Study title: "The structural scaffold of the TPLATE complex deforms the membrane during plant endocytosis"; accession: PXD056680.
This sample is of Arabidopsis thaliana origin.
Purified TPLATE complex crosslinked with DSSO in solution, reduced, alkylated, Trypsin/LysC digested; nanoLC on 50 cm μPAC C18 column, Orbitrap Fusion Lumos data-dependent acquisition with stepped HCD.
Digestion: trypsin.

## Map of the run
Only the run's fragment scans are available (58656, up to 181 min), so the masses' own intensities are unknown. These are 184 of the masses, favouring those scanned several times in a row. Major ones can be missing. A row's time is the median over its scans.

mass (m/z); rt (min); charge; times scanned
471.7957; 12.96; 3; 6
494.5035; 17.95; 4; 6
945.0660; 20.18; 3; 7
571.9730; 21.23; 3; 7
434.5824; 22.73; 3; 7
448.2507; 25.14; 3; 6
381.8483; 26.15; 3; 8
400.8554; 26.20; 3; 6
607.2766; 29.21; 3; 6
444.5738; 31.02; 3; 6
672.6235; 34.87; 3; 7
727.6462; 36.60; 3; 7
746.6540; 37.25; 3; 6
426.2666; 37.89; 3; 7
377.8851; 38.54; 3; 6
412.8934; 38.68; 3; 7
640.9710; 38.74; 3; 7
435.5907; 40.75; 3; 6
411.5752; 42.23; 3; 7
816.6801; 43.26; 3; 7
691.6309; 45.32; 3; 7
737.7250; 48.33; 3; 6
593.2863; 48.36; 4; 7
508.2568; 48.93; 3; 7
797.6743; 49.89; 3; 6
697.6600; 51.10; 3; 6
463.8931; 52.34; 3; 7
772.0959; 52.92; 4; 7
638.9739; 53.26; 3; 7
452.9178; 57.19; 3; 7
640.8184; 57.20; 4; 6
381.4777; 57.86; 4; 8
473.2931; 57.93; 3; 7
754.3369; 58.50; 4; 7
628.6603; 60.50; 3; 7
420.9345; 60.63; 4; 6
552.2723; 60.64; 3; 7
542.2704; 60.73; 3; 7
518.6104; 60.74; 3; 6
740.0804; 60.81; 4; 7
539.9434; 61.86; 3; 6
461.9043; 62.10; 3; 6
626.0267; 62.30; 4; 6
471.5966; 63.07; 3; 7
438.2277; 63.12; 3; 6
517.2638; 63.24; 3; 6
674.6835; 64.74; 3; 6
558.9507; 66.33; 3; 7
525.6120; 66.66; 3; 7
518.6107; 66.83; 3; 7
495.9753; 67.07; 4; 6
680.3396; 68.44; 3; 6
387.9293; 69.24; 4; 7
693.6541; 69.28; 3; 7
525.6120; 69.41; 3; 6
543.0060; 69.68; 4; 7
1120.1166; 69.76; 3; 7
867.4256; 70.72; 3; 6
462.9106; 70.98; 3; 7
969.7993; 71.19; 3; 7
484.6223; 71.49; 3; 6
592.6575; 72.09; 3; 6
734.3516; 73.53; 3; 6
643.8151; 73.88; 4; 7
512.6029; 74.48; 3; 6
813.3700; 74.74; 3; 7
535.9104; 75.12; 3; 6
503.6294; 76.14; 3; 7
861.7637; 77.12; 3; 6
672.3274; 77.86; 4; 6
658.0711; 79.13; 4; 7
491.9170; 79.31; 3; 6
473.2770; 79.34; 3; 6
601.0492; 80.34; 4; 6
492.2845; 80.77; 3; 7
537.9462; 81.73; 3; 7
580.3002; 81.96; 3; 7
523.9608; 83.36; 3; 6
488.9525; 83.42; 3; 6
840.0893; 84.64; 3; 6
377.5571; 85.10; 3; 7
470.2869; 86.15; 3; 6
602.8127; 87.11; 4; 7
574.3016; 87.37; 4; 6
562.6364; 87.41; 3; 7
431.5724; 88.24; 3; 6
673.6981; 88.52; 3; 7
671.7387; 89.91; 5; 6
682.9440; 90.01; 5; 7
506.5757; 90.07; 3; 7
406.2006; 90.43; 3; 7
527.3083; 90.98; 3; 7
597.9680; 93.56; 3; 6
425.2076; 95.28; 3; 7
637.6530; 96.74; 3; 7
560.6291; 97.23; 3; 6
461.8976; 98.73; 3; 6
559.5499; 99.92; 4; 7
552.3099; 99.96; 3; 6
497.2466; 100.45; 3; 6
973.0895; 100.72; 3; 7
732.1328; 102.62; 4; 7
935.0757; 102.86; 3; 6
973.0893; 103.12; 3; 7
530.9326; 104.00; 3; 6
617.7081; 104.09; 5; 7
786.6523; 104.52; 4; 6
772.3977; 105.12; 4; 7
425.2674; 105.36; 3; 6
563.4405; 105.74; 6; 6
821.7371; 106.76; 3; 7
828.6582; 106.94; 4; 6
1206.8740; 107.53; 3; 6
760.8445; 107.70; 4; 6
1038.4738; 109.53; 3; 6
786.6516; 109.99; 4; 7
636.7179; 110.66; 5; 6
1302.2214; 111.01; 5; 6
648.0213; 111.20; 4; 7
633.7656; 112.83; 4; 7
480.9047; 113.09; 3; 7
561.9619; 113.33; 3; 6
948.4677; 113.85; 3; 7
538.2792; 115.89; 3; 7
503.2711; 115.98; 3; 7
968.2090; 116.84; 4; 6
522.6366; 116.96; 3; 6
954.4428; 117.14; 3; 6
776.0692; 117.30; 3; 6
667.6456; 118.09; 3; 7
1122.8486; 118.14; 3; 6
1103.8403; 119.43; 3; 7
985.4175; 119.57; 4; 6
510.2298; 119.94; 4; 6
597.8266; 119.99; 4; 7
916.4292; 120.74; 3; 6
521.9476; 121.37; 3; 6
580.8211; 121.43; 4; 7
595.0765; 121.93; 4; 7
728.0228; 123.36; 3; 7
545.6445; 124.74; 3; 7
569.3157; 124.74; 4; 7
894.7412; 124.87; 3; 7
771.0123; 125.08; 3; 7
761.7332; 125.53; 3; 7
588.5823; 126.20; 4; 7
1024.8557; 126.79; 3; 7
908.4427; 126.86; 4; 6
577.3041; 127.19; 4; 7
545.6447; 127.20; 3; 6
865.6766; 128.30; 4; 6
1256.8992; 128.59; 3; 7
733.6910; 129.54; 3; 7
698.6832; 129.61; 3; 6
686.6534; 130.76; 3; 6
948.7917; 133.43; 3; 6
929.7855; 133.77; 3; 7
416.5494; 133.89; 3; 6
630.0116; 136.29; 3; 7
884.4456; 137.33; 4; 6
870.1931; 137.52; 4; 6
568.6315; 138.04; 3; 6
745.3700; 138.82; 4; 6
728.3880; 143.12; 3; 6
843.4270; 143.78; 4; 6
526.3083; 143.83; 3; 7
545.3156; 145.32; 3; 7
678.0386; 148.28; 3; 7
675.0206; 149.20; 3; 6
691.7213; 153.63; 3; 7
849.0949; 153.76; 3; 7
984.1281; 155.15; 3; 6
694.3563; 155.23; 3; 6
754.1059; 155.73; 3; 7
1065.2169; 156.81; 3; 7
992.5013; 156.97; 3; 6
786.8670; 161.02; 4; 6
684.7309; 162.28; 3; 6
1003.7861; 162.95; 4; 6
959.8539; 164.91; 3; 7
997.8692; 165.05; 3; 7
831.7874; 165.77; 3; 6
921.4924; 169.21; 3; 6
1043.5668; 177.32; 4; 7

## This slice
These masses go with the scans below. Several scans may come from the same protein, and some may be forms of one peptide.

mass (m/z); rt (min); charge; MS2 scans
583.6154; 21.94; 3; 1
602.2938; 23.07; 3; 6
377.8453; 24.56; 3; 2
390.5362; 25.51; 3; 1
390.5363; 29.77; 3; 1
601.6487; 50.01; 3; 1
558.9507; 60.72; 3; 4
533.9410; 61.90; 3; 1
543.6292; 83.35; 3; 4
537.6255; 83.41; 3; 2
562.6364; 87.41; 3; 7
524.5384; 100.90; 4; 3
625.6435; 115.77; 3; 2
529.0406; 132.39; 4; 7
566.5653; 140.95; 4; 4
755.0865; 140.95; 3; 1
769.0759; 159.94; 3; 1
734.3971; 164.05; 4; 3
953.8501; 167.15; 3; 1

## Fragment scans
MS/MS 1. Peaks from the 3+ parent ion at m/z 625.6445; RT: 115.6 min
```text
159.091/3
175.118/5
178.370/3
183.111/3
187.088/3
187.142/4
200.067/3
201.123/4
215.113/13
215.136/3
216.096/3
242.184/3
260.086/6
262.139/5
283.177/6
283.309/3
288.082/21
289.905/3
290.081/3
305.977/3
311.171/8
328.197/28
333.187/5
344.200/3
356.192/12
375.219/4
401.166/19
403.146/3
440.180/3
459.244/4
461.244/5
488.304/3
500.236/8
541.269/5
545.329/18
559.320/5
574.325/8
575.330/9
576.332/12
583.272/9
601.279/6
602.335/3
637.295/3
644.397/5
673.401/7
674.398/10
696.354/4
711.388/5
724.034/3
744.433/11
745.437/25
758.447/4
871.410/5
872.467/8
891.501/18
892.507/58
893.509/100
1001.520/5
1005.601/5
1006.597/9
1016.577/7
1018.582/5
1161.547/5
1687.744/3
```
Sequences that fit:
1) [+57.0215]-DDLVTLC[+57.0215]ENNVGLLDK [65%]
What each peak is: 260.086 a2, 262.139 y2, 288.082 b2, 375.219 y3, 401.166 b3, 488.304 y4, 500.236 b4, 545.329 y5, 583.272 b5-H2O, 601.279 b5, 644.397 y6, 696.354 b6-H2O, 758.447 y7, 872.467 y8, 1001.520 y9, 1161.547 y10

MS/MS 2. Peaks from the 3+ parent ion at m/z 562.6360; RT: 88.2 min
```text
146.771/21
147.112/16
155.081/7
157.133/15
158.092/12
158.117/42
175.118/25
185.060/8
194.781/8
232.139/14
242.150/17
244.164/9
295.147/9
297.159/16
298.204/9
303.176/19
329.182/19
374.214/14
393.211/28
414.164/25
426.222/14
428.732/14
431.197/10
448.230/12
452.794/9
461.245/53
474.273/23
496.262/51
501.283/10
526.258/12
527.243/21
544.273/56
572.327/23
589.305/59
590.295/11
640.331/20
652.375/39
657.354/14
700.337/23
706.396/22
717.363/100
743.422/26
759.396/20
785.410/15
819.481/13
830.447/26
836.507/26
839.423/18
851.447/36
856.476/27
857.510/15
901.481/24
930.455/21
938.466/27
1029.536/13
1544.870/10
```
Sequences that fit: unknown

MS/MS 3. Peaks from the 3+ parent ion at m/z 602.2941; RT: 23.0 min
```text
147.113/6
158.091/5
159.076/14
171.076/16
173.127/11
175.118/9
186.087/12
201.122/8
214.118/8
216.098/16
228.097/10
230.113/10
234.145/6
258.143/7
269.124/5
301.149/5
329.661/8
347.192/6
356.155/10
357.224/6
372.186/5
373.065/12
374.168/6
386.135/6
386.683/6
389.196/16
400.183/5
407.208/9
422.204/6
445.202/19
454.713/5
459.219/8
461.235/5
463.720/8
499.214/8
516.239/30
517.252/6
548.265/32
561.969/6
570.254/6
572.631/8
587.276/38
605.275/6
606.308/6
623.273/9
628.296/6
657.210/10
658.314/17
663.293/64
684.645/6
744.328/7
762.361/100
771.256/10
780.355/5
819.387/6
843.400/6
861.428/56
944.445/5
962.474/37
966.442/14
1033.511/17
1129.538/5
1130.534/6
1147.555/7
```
Sequences that fit:
1) [+57.0215]-ASSAAAAANATVVDSNAEK [50%]
What each peak is: 147.113 y1, 158.091 internal AN-CO, 159.076 internal SA, 173.127 internal TV-CO, 186.087 internal AN, 201.122 internal TV, 214.118 internal AAA, 216.098 b2, 230.113 internal SAA, 258.143 y2-H2O, 301.149 internal SAAA, 347.192 y3, 356.155 b4-H2O, 374.168 b4, 445.202 b5, 461.235 y4, 516.239 b6, 548.265 y5, 587.276 b7, 658.314 b8, 663.293 y6, 762.361 y7, 843.400 b10, 861.428 y8, 944.445 b11, 962.474 y9, 1033.511 y10, 1129.538 y11-H2O, 1130.534 y11-NH3, 1147.555 y11

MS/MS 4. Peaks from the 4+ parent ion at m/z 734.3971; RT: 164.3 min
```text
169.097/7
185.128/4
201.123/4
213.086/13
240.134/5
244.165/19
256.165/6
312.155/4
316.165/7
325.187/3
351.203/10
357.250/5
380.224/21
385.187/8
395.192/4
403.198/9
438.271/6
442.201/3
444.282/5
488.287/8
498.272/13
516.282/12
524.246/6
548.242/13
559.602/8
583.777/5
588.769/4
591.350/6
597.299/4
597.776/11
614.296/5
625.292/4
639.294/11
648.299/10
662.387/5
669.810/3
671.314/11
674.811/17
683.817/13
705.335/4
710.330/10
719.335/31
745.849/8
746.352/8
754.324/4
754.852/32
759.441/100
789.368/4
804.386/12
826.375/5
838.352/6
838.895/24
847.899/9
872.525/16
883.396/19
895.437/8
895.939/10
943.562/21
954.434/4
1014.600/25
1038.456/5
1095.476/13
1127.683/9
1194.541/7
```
Sequences that fit:
1) TDLH[+57.0215]FPDPDVTAAAVSILAALPAFSLPK [70%]
What each peak is: 169.097 internal PA, 185.128 internal LA, 201.123 internal VT, 213.086 internal PD, 244.165 y2, 256.165 internal LAA, 312.155 b3-H2O, 316.165 internal PAF, 357.250 y3, 380.224 y7 2+, 403.198 internal PAFS, 442.201 b7 2+, 444.282 y4, 516.282 internal PAFSL, 524.246 b4, 548.242 b9 2+, 588.769 b10-H2O 2+, 591.350 y5, 597.776 b10 2+, 639.294 b11-H2O 2+, 648.299 b11 2+, 662.387 y6, 671.314 b5, 674.811 b12-H2O 2+, 683.817 b12 2+, 710.330 b13-H2O 2+, 719.335 b13 2+, 745.849 b14-H2O 2+, 746.352 b14-H2O 2+ M+1, 754.852 b14 2+, 759.441 y7, 804.386 b15 2+, 838.895 b16-H2O 2+, 847.899 b16 2+, 872.525 y8, 883.396 b7, 895.437 b17-H2O 2+, 895.939 b17-H2O 2+ M+1, 943.562 y9, 1014.600 y10, 1095.476 b9, 1127.683 y11, 1194.541 b10

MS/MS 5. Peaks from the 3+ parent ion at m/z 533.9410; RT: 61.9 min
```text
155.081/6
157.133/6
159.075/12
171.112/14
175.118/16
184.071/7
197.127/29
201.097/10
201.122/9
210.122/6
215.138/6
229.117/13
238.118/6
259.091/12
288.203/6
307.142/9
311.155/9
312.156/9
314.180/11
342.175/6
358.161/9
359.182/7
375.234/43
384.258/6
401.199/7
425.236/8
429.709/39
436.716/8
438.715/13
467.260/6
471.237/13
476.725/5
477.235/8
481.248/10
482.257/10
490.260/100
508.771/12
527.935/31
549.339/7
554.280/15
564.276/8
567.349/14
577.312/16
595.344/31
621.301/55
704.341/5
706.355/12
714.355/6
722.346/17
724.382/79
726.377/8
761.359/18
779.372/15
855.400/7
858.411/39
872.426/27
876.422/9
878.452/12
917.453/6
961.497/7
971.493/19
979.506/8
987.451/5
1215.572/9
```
Sequences that fit:
1) SAVEEIVAS[-18.0106]PASAVC[+57.0215]K [30%]
2) SAVEEIVASPAS[-18.0106]AVC[+57.0215]K [5%]
The peaks do not settle the modification site.
What each peak is (first sequence): 159.075 b2, 307.142 y2, 401.199 y8 2+, 436.716 y9 2+, 481.248 y14 3+, 527.935 precursor-H2O 3+, 564.276 y5, 714.355 y7-H2O, 855.400 y9-NH3, 872.426 y9, 971.493 y10

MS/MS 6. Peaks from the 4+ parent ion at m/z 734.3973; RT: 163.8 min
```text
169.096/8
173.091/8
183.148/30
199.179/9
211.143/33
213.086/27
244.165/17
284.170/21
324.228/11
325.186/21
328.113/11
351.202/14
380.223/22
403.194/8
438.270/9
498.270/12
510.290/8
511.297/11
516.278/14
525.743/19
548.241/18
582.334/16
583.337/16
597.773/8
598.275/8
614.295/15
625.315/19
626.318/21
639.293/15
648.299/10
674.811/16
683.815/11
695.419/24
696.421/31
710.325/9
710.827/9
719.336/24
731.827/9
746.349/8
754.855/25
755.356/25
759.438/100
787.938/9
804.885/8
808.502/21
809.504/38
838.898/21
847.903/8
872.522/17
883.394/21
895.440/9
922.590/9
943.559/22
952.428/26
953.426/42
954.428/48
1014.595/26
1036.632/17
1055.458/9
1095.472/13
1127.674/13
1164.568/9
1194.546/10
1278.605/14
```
Sequences that fit:
1) TDLHFPD[+57.0215]PDVTAAAVSILAALPAFSLPK [50%]
2) TDLH[+57.0215]FPDPDVTAAAVSILAALPAFSLPK [20%]
The peaks do not settle the modification site.
What each peak is (first sequence): 244.165 y2, 380.223 y7 2+, 403.194 internal PAFS, 516.278 internal PAFSL, 548.241 b9 2+, 597.773 b10 2+, 598.275 b10 2+ M+1, 614.295 b5, 639.293 b11-H2O 2+, 648.299 b11 2+, 674.811 b12-H2O 2+, 683.815 b12 2+, 710.325 b13-H2O 2+, 710.827 b13-H2O 2+ M+1, 719.336 b13 2+, 754.855 b14 2+, 755.356 b14 2+ M+1, 759.438 y7, 838.898 b16-H2O 2+, 847.903 b16 2+, 872.522 y8, 883.394 b7, 895.440 b17-H2O 2+, 943.559 y9, 1014.595 y10, 1095.472 b9, 1127.674 y11, 1194.546 b10

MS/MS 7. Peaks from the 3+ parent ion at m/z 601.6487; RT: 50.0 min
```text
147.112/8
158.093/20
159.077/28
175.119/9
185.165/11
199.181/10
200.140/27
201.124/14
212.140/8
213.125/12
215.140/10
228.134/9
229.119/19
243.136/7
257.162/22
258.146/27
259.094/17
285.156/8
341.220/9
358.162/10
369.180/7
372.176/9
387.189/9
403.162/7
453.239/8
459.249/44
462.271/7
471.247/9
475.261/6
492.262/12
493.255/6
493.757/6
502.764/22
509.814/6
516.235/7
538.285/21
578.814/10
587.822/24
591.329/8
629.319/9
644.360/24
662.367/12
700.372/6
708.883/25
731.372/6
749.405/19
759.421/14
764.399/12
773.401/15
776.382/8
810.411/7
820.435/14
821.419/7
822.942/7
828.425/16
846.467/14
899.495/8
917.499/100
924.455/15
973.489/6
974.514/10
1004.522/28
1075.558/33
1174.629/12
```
Sequences that fit:
1) SAVEEIVASPASAVC[+57.0215]K[+57.0215]K [90%]
What each peak is: 147.112 y1, 159.077 b2, 201.124 internal VE-CO, 215.140 internal EI-CO, 229.119 internal VE, 243.136 internal EI, 258.146 b3, 259.094 internal EE, 358.162 internal VEE, 369.180 b4-H2O, 372.176 internal EEI, 387.189 b4, 459.249 y8 2+, 471.247 internal VEEI, 492.262 y3, 493.757 y9-H2O 2+, 502.764 y9 2+, 516.235 b5, 538.285 y10 2+, 578.814 y11-H2O 2+, 587.822 y11 2+, 591.329 y4, 629.319 b6, 644.360 y12 2+, 662.367 y5, 700.372 y13-NH3 2+, 708.883 y13 2+, 749.405 y6, 764.399 y14-H2O 2+, 773.401 y14 2+, 820.435 y7, 822.942 y15 2+, 917.499 y8, 1004.522 y9, 1075.558 y10, 1174.629 y11

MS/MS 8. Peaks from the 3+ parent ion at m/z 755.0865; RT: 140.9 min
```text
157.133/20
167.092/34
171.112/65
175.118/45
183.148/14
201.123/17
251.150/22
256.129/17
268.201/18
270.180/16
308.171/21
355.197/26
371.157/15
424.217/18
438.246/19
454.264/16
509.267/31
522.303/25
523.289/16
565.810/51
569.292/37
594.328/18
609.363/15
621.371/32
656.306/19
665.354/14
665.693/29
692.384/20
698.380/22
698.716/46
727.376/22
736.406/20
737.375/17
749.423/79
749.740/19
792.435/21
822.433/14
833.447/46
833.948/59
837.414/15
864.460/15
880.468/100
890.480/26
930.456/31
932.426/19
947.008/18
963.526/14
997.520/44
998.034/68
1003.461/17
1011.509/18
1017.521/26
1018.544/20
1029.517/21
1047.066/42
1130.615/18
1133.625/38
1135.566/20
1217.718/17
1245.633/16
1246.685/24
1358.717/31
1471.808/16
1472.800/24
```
Sequences that fit:
1) AVVTNLH[+57.0215]LLDLHMQVSLFR [90%]
What each peak is: 171.112 b2, 175.118 y1, 201.123 internal VT, 251.150 internal LH, 270.180 b3, 308.171 internal LH[+57.0215], 509.267 y8 2+, 522.303 y4, 565.810 y9 2+, 621.371 y5, 665.354 y16 3+, 665.693 y16 3+ M+1, 692.384 b12 2+, 698.380 y17 3+, 698.716 y17 3+ M+1, 736.406 y12 2+, 749.423 y6, 792.435 b7, 833.447 y13 2+, 833.948 y13 2+ M+1, 880.468 y7, 947.008 y15 2+, 997.520 y16 2+, 1017.521 y8, 1047.066 y17 2+, 1130.615 y9, 1133.625 b10, 1245.633 y10, 1358.717 y11, 1471.808 y12, 1472.800 y12 M+1

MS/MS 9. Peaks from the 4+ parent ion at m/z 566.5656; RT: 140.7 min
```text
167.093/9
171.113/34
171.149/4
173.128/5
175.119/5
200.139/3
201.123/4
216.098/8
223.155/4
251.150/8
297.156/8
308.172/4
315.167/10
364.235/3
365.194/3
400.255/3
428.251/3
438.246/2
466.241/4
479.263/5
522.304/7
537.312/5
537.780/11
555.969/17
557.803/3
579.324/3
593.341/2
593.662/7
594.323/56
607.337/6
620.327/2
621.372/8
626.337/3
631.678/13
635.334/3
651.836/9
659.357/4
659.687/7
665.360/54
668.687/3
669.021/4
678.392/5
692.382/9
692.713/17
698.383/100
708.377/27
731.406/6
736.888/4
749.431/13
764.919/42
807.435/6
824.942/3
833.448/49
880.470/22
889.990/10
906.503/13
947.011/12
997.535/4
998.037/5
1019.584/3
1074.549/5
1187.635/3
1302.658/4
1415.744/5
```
Same neutral mass as scan 8, in a different charge state and at about the same time. A modification may sit on another residue here, which would move the fragments between the two sites. The peaks in common include scan 8's y5, y6, y7, y13 2+, y15 2+, y16 2+, y16 3+ and y17 3+.
Sequences that fit:
1) AVVTNLHLLDLH[+57.0215]MQVSLFR [90%]
What each peak is: 171.113 b2, 173.128 internal VT-CO, 175.119 y1, 201.123 internal VT, 216.098 internal TN, 223.155 internal LH-CO, 251.150 internal LH, 297.156 internal VTN-H2O, 308.172 internal LH[+57.0215], 315.167 internal VTN, 364.235 internal LHL, 365.194 internal NLH, 428.251 internal VTNL, 466.241 internal TNLH, 479.263 internal HLLD, 522.304 y4, 537.780 y8 2+, 555.969 y13 3+, 593.662 y14 3+, 594.323 y9 2+, 621.372 y5, 631.678 y15 3+, 651.836 y10 2+, 665.360 y16 3+, 698.383 y17 3+, 708.377 y11 2+, 731.406 y18 3+, 749.431 y6, 764.919 y12 2+, 824.942 y13-NH3 2+, 833.448 y13 2+, 880.470 y7, 889.990 y14 2+, 947.011 y15 2+, 997.535 y16 2+, 998.037 y16 2+ M+1, 1074.549 y8, 1187.635 y9, 1302.658 y10, 1415.744 y11

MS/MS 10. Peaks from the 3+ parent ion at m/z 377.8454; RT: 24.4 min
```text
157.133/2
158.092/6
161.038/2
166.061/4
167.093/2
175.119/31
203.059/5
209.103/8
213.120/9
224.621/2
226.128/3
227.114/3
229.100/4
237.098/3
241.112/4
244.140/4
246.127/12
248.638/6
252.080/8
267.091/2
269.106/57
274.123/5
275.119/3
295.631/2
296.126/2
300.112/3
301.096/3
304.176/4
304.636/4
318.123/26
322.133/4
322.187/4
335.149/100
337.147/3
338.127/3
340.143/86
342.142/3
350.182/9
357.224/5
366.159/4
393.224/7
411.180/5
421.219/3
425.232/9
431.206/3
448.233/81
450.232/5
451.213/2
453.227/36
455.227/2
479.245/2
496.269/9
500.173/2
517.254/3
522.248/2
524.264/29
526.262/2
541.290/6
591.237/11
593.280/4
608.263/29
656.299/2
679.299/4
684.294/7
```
Sequences that fit:
1) MHALAC[+57.0215]IC[+57.0215]R [99%]
What each peak is: 158.092 y1-NH3, 175.119 y1, 209.103 internal HA, 224.621 y3 2+, 227.114 b4 2+, 241.112 a2, 246.127 internal C[+57.0215]I-CO, 269.106 b2, 274.123 internal C[+57.0215]I, 304.636 y4 2+, 318.123 y2-NH3, 322.133 b3-H2O, 322.187 internal HAL, 335.149 y2, 340.143 b3, 393.224 internal HALA, 425.232 a4, 431.206 y3-NH3, 448.233 y3, 453.227 b4, 496.269 a5, 524.264 b5, 591.237 y4-NH3, 608.263 y4, 656.299 a6, 679.299 y5, 684.294 b6

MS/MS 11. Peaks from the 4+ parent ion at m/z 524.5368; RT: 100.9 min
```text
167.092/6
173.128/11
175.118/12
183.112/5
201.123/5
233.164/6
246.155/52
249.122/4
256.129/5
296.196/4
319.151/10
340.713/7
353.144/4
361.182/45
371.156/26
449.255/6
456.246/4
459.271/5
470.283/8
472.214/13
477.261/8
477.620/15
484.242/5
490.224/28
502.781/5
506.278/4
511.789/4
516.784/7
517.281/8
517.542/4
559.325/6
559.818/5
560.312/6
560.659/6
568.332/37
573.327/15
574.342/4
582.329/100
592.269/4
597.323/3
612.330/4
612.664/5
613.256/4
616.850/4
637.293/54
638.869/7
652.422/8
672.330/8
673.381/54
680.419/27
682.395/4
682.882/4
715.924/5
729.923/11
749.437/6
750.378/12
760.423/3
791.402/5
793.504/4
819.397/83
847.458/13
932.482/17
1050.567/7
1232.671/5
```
Sequences that fit:
1) RGQKPLPGTDIIS[-18.0106]LFEDAR [90%]
What each peak is: 175.118 y1, 183.112 internal IS[-18.0106], 246.155 y2, 256.129 internal PGT, 296.196 internal IIS[-18.0106], 319.151 y5 2+, 340.713 b6 2+, 361.182 y3, 371.156 internal PGTD, 449.255 b13 3+, 459.271 b9-H2O 2+, 470.283 b4, 472.214 y4-H2O, 484.242 internal PGTDI, 490.224 y4, 516.784 b10-H2O 2+, 517.281 b10-H2O 2+ M+1, 573.327 b11-H2O 2+, 582.329 b11 2+, 597.323 internal PGTDII, 637.293 y5, 638.869 b12 2+, 652.422 a6, 673.381 b13 2+, 680.419 b6, 729.923 b14 2+, 750.378 y6, 819.397 y7, 932.482 y8, 1050.567 b10

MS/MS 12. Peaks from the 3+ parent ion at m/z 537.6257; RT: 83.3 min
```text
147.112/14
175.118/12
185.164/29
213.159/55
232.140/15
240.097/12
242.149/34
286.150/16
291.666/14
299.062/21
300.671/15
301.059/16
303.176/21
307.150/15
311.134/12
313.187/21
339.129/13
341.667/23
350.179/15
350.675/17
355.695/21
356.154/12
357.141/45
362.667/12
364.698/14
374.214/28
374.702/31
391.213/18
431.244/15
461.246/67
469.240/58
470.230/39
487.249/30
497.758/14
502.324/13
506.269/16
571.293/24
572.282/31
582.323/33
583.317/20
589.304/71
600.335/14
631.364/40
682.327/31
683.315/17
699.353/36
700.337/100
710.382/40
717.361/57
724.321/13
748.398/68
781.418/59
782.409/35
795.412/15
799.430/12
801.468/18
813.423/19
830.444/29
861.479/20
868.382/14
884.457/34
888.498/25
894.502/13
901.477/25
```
Sequences that fit: unknown

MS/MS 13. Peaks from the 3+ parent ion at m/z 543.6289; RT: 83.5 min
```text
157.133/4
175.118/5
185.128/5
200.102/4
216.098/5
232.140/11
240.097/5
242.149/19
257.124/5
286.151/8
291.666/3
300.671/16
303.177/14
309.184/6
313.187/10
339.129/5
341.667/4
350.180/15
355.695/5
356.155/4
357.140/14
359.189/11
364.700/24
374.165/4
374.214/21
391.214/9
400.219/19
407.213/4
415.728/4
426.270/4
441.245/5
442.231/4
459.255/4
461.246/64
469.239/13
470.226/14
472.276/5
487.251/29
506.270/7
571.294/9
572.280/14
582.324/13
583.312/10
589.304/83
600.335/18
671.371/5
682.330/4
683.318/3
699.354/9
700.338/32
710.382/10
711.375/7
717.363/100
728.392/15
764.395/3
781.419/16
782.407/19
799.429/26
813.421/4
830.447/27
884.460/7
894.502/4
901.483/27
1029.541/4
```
Sequences that fit:
1) QSSALLQALQQSAAGR [99%]
What each peak is: 157.133 internal AL-CO, 175.118 y1, 185.128 internal AL, 200.102 internal QA, 216.098 b2, 232.140 y2, 242.149 internal LQ, 257.124 internal QQ, 286.151 y3-NH3, 303.177 y3, 313.187 internal LQA, 350.180 y7-H2O 2+, 356.155 b4-H2O, 357.140 b4-NH3, 359.189 y7 2+, 374.165 b4, 374.214 y4, 407.213 y8-NH3 2+, 415.728 y8 2+, 426.270 internal ALLQ, 441.245 internal QALQ, 459.255 a5, 461.246 y5, 469.239 b5-H2O, 470.226 b5-NH3, 487.251 b5, 506.270 y10-H2O 2+, 571.294 y6-H2O, 572.280 y6-NH3, 582.324 b6-H2O, 583.312 b6-NH3, 589.304 y6, 600.335 b6, 699.354 y7-H2O, 700.338 y7-NH3, 710.382 b7-H2O, 717.363 y7, 728.392 b7, 781.419 b8-H2O, 782.407 b8-NH3, 799.429 b8, 813.421 y8-NH3, 830.447 y8, 884.460 y9-NH3, 894.502 b9-H2O, 901.483 y9, 1029.541 y10

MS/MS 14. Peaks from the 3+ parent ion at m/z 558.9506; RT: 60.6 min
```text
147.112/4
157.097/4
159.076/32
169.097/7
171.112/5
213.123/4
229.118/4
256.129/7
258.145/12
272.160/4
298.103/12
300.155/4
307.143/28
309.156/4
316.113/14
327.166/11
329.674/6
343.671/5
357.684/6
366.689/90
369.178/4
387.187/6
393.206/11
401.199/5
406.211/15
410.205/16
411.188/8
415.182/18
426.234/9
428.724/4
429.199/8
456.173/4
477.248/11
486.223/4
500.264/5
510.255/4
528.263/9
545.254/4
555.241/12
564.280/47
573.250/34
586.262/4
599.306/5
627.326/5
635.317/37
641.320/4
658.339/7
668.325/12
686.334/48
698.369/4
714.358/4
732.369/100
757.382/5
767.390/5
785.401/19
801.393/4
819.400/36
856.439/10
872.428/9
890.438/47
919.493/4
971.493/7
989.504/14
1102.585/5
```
Relative to scan 7, the neutral mass is about 128.09 Da lighter. Recurring here: scan 7's b2, b3, b4 and y1.
Sequences that fit:
1) SAVEE[+57.0215]IVASPASAVC[+57.0215]K [75%]
What each peak is: 147.112 y1, 159.076 b2, 169.097 internal PA, 171.112 internal AV, 229.118 internal VE, 256.129 internal ASP, 258.145 b3, 272.160 internal E[+57.0215]I-CO, 298.103 internal EE[+57.0215]-H2O, 300.155 internal E[+57.0215]I, 307.143 y2, 309.156 y6-H2O 2+, 316.113 internal EE[+57.0215], 327.166 internal ASPA, 357.684 y7-H2O 2+, 366.689 y7 2+, 369.178 b4-H2O, 387.187 b4, 401.199 y8-H2O 2+, 406.211 y3, 410.205 y8 2+, 411.188 internal EE[+57.0215]I-H2O, 415.182 internal VEE[+57.0215], 426.234 internal PASAV, 429.199 internal EE[+57.0215]I, 477.248 y4, 528.263 internal VEE[+57.0215]I, 545.254 a5, 555.241 b5-H2O, 564.280 y5, 573.250 b5, 586.262 internal PASAVC[+57.0215], 635.317 y6, 658.339 a6, 668.325 b6-H2O, 686.334 b6, 714.358 y7-H2O, 732.369 y7, 767.390 b7-H2O, 785.401 b7, 801.393 y8-H2O, 819.400 y8, 856.439 b8, 872.428 y9-H2O, 890.438 y9, 971.493 y10-H2O, 989.504 y10, 1102.585 y11

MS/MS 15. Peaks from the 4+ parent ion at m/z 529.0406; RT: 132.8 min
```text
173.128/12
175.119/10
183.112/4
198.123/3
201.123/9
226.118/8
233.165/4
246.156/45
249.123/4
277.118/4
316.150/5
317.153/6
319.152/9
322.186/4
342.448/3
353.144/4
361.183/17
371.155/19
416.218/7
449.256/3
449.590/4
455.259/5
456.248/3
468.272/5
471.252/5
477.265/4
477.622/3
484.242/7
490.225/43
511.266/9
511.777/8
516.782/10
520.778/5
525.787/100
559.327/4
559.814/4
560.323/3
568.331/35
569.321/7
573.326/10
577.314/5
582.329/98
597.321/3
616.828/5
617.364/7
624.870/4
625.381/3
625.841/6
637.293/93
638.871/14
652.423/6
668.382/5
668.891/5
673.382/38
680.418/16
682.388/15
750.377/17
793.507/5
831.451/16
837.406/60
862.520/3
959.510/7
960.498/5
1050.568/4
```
Compared with scan 11, this peptide measures about 18.02 Da heavier. Shared peaks include scan 11's b12 2+, y1, y2, y3, y4, y5, y5 2+ and y6. Moved by the same mass, divided by the ion's charge: scan 11's b13 2+ to 682.388, b13 3+ to 455.259, y7 to 837.406.
Sequences that fit:
1) RGQKPLPGTDIISLFEDAR [99%]
What each peak is: 173.128 internal IS-CO, 175.119 y1, 183.112 internal IS-H2O, 201.123 internal IS, 246.156 y2, 249.123 internal FE-CO, 277.118 internal FE, 319.152 y5 2+, 361.183 y3, 371.155 internal PGTD, 455.259 b13 3+, 468.272 b9 2+, 484.242 internal PGTDI, 490.225 y4, 516.782 b10-H2O 2+, 525.787 b10 2+, 573.326 b11-H2O 2+, 582.329 b11 2+, 597.321 internal PGTDII, 637.293 y5, 638.871 b12 2+, 652.423 a6, 673.382 b13-H2O 2+, 680.418 b6, 682.388 b13 2+, 750.377 y6, 837.406 y7, 1050.568 b10

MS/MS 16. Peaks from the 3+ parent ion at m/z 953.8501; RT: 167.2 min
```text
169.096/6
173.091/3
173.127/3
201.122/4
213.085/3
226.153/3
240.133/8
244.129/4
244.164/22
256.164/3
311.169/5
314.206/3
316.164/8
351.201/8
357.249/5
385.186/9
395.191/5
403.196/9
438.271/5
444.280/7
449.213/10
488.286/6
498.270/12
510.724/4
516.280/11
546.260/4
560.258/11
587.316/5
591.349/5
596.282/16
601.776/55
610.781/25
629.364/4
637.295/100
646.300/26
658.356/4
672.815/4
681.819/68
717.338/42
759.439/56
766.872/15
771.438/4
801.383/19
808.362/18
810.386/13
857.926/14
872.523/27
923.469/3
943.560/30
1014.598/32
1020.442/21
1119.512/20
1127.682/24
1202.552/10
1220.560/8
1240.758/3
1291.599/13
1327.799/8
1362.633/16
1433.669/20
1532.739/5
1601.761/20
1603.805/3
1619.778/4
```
Sequences that fit:
1) TD[-18.0106]LHFPDPDVTAAAVSILAALPAFSLPK [60%]
2) T[-18.0106]DLHFPDPDVTAAAVSILAALPAFSLPK [25%]
The peaks do not settle the modification site.
What each peak is (first sequence): 169.096 internal PA, 173.091 internal TA, 173.127 internal VT-CO, 201.122 internal VT, 213.085 internal PD, 226.153 y2-H2O, 244.129 internal TAA, 244.164 y2, 256.164 internal LAA, 314.206 internal SIL, 316.164 internal PAF, 357.249 y3, 403.196 internal PAFS, 444.280 y4, 449.213 b4, 510.724 b9 2+, 516.280 internal PAFSL, 560.258 b10 2+, 591.349 y5, 596.282 b5, 601.776 b11-H2O 2+, 610.781 b11 2+, 637.295 b12-H2O 2+, 646.300 b12 2+, 672.815 b13-H2O 2+, 681.819 b13 2+, 717.338 b14 2+, 759.439 y7, 766.872 b15 2+, 801.383 b16-H2O 2+, 808.362 b7, 810.386 b16 2+, 857.926 b17-H2O 2+, 872.523 y8, 923.469 b18 2+, 943.560 y9, 1014.598 y10, 1020.442 b9, 1119.512 b10, 1127.682 y11, 1202.552 b11-H2O, 1220.560 b11, 1240.758 y12, 1291.599 b12, 1327.799 y13, 1362.633 b13, 1433.669 b14, 1532.739 b15, 1601.761 b16-H2O, 1619.778 b16

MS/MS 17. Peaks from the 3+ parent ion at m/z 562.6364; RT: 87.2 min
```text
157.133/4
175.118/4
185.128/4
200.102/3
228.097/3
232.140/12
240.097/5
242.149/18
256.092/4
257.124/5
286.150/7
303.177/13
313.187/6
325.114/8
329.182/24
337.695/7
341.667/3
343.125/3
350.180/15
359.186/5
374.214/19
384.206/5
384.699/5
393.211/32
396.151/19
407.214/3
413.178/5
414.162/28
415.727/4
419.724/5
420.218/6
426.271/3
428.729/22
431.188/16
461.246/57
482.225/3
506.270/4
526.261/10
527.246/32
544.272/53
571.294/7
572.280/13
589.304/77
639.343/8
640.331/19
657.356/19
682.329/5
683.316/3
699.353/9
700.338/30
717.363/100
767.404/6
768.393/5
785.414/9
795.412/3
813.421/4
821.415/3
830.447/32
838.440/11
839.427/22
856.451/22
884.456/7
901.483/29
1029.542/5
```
Sequences that fit:
1) [+57.0215]-QSSALLQALQQSAAGR [45%]
What each peak is: 157.133 internal AL-CO, 175.118 y1, 185.128 internal AL, 200.102 internal QA, 232.140 y2, 242.149 internal LQ, 256.092 b2-NH3, 257.124 internal QQ, 286.150 y3-NH3, 303.177 y3, 313.187 internal LQA, 343.125 b3-NH3, 350.180 y7-H2O 2+, 359.186 y7 2+, 374.214 y4, 407.214 y8-NH3 2+, 413.178 b4-H2O, 414.162 b4-NH3, 415.727 y8 2+, 426.271 internal ALLQ, 431.188 b4, 461.246 y5, 506.270 y10-H2O 2+, 526.261 b5-H2O, 527.246 b5-NH3, 544.272 b5, 571.294 y6-H2O, 572.280 y6-NH3, 589.304 y6, 639.343 b6-H2O, 640.331 b6-NH3, 657.356 b6, 699.353 y7-H2O, 700.338 y7-NH3, 717.363 y7, 767.404 b7-H2O, 768.393 b7-NH3, 785.414 b7, 813.421 y8-NH3, 830.447 y8, 838.440 b8-H2O, 839.427 b8-NH3, 856.451 b8, 884.456 y9-NH3, 901.483 y9, 1029.542 y10

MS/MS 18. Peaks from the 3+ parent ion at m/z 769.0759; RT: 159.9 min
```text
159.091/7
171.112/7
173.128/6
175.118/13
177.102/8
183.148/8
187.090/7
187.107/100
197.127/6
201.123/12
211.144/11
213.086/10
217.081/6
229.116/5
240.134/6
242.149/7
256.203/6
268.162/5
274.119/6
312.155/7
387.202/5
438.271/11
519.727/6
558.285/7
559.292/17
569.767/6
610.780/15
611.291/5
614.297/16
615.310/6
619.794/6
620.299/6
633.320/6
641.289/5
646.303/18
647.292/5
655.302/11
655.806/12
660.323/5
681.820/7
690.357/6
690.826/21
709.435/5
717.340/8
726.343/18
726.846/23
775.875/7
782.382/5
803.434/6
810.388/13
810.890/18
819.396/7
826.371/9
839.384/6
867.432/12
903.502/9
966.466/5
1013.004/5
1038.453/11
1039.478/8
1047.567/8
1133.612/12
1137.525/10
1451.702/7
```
Sequences that fit:
1) TDLHFPDPDVTAAAVSILAALPA [99%]
What each peak is: 171.112 internal AV, 173.128 internal VT-CO, 183.148 internal LP-CO, 187.107 y2, 201.123 internal VT, 211.144 internal LP, 213.086 internal PD, 217.081 b2, 229.116 internal DL, 242.149 internal AAV, 312.155 b3-H2O, 519.727 b9 2+, 610.780 b11-H2O 2+, 614.297 b5, 619.794 b11 2+, 620.299 b11 2+ M+1, 646.303 b12-H2O 2+, 655.302 b12 2+, 655.806 b12 2+ M+1, 681.820 b13-H2O 2+, 690.826 b13 2+, 717.340 b14-H2O 2+, 726.343 b14 2+, 726.846 b14 2+ M+1, 775.875 b15 2+, 810.388 b16-H2O 2+, 810.890 b16-H2O 2+ M+1, 819.396 b16 2+, 826.371 b7, 1038.453 b9, 1137.525 b10, 1451.702 b14

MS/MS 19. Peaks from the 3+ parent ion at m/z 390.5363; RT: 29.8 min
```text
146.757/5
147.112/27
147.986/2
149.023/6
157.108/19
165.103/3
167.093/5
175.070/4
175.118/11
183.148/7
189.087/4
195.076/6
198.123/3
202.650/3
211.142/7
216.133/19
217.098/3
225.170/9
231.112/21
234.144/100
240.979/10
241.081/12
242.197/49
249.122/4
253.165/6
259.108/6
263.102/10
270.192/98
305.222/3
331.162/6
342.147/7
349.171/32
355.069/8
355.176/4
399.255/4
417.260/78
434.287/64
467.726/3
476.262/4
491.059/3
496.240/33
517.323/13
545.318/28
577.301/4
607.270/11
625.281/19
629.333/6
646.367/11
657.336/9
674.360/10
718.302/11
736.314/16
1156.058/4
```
Sequences that fit:
1) RLFQEFDSK [99%]
What each peak is: 147.112 y1, 216.133 y2-H2O, 234.144 y2, 242.197 a2, 253.165 b2-NH3, 263.102 internal FD, 270.192 b2, 331.162 y3-H2O, 349.171 y3, 417.260 b3, 496.240 y4, 517.323 a4, 545.318 b4, 607.270 y5-H2O, 625.281 y5, 646.367 a5, 657.336 b5-NH3, 674.360 b5, 736.314 y6-NH3

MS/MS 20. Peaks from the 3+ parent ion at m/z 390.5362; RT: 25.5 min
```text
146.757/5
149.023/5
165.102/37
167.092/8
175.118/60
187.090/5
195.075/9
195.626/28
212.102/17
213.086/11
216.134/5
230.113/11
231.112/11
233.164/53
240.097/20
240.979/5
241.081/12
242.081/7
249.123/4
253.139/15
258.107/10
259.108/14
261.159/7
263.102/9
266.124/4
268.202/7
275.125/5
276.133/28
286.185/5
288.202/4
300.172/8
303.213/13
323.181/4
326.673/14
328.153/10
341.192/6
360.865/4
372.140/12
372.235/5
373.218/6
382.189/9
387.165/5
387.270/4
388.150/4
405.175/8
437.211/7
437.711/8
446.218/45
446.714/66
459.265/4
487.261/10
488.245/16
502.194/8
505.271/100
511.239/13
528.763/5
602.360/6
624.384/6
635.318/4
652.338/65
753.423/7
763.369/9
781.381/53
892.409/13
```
Sequences that fit:
1) LFQEFDSKR [99%]
What each peak is: 175.118 y1, 195.626 y3 2+, 216.134 internal SK, 230.113 internal QE-CO, 233.164 a2, 240.097 internal QE-H2O, 253.139 y4 2+, 258.107 internal QE, 261.159 b2, 263.102 internal FD, 276.133 internal FQ, 286.185 y2-NH3, 303.213 y2, 326.673 y5 2+, 372.235 y3-H2O, 373.218 y3-NH3, 382.189 y6-H2O 2+, 387.165 internal FQE-H2O, 405.175 internal FQE, 446.218 y7-H2O 2+, 446.714 y7-NH3 2+, 487.261 y4-H2O, 488.245 y4-NH3, 505.271 y4, 635.318 y5-NH3, 652.338 y5, 763.369 y6-H2O, 781.381 y6, 892.409 y7-NH3

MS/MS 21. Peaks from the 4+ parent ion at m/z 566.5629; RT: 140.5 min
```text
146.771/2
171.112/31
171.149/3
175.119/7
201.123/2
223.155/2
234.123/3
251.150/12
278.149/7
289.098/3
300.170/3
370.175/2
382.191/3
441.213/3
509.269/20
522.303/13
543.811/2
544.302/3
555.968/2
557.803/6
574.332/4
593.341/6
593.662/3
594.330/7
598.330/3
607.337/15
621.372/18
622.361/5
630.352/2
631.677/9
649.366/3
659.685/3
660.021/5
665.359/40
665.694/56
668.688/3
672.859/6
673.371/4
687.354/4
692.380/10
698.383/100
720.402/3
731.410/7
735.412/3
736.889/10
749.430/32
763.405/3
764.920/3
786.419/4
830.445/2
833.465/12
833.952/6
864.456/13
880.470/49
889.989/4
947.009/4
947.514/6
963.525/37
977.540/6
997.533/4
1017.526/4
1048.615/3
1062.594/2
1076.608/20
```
Sequences that fit: no peptide assigned

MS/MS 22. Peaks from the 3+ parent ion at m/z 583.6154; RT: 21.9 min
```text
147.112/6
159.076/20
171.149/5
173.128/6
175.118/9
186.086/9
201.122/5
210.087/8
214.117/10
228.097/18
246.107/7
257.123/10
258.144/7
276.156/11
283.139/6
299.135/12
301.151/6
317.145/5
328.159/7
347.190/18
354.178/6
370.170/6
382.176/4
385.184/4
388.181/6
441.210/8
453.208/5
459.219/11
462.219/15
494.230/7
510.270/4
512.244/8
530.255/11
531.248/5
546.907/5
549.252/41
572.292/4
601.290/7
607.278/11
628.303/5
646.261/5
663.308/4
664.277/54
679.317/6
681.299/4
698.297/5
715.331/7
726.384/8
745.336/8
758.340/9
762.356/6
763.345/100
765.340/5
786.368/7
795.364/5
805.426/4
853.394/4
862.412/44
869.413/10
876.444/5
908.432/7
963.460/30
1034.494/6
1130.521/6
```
Sequences that fit:
1) ASSAAAAANATVVDSN[+0.9840]AEK [99%]
What each peak is: 147.112 y1, 159.076 b2, 173.128 internal TV-CO, 186.086 internal AN, 201.122 internal TV, 214.117 internal AAA, 228.097 b3-H2O, 246.107 b3, 257.123 internal AAN, 258.144 y2-H2O, 276.156 y2, 299.135 b4-H2O, 301.151 internal SAAA, 317.145 b4, 328.159 internal AAAN, 347.190 y3, 370.170 b5-H2O, 382.176 y7 2+, 388.181 b5, 441.210 b6-H2O, 459.219 b6, 462.219 y4, 512.244 b7-H2O, 530.255 b7, 549.252 y5, 601.290 b8, 646.261 y6-H2O, 664.277 y6, 715.331 b9, 745.336 y7-H2O, 763.345 y7, 786.368 b10, 862.412 y8, 869.413 b11-H2O, 963.460 y9, 1034.494 y10, 1130.521 y11-H2O

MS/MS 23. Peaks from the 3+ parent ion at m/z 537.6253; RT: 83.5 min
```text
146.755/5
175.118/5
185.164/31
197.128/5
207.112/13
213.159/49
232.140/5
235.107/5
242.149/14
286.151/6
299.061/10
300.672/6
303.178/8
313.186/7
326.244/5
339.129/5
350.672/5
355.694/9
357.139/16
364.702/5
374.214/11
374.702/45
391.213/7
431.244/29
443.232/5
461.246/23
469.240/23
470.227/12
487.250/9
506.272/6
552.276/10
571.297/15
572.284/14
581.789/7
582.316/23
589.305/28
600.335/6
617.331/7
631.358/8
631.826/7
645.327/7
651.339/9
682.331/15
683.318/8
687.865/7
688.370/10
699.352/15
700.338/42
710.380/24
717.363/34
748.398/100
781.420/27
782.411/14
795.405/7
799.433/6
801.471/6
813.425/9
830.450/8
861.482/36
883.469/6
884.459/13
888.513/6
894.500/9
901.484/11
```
Sequences that fit: no reliable match

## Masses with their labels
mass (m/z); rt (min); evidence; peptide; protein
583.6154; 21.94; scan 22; ASSAAAAANATVVDSN[+0.9840]AEK; TPLATE
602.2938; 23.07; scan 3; [+57.0215]-ASSAAAAANATVVDSNAEK (only a guess); TPLATE, if the peptide is right
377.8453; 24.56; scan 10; MHALAC[+57.0215]IC[+57.0215]R; TPLATE
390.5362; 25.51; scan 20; LFQEFDSKR; TPLATE
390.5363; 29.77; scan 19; RLFQEFDSK; TPLATE
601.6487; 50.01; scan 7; SAVEEIVASPASAVC[+57.0215]K[+57.0215]K; TPLATE
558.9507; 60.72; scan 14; SAVEE[+57.0215]IVASPASAVC[+57.0215]K (uncertain); TPLATE, if the peptide is right
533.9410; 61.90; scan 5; SAVEEIVAS[-18.0106]PASAVC[+57.0215]K (only a guess); TPLATE, if the peptide is right
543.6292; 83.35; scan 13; QSSALLQALQQSAAGR; TPLATE
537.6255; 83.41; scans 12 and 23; no label; -
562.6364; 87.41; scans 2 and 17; [+57.0215]-QSSALLQALQQSAAGR (only a guess); TPLATE, if the peptide is right
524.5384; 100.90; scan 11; RGQKPLPGTDIIS[-18.0106]LFEDAR; TPLATE
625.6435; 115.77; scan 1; [+57.0215]-DDLVTLC[+57.0215]ENNVGLLDK (uncertain); TPLATE, if the peptide is right
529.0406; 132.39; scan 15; RGQKPLPGTDIISLFEDAR; TPLATE
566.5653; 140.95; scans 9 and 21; AVVTNLHLLDLH[+57.0215]MQVSLFR; TPLATE
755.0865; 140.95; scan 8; AVVTNLH[+57.0215]LLDLHMQVSLFR; TPLATE
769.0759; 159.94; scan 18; TDLHFPDPDVTAAAVSILAALPA; TPLATE
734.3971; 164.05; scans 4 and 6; TDLH[+57.0215]FPDPDVTAAAVSILAALPAFSLPK (uncertain); TPLATE, if the peptide is right
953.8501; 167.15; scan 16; TD[-18.0106]LHFPDPDVTAAAVSILAALPAFSLPK (site uncertain); TPLATE

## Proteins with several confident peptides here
- Scans 7, 8, 9, 10, 11, 13, 15, 16, 18, 19, 20 and 22: 10 peptides of Protein TPLATE (TPLATE, F4J8D3). These scans cover residues 20-35, 43-59, 84-111, 190-199, 276-294, 365-383, 399-407 and 422-440 of its 1176 residues. Scans 1, 3, 4, 5, 6, 14 and 17 may belong here too.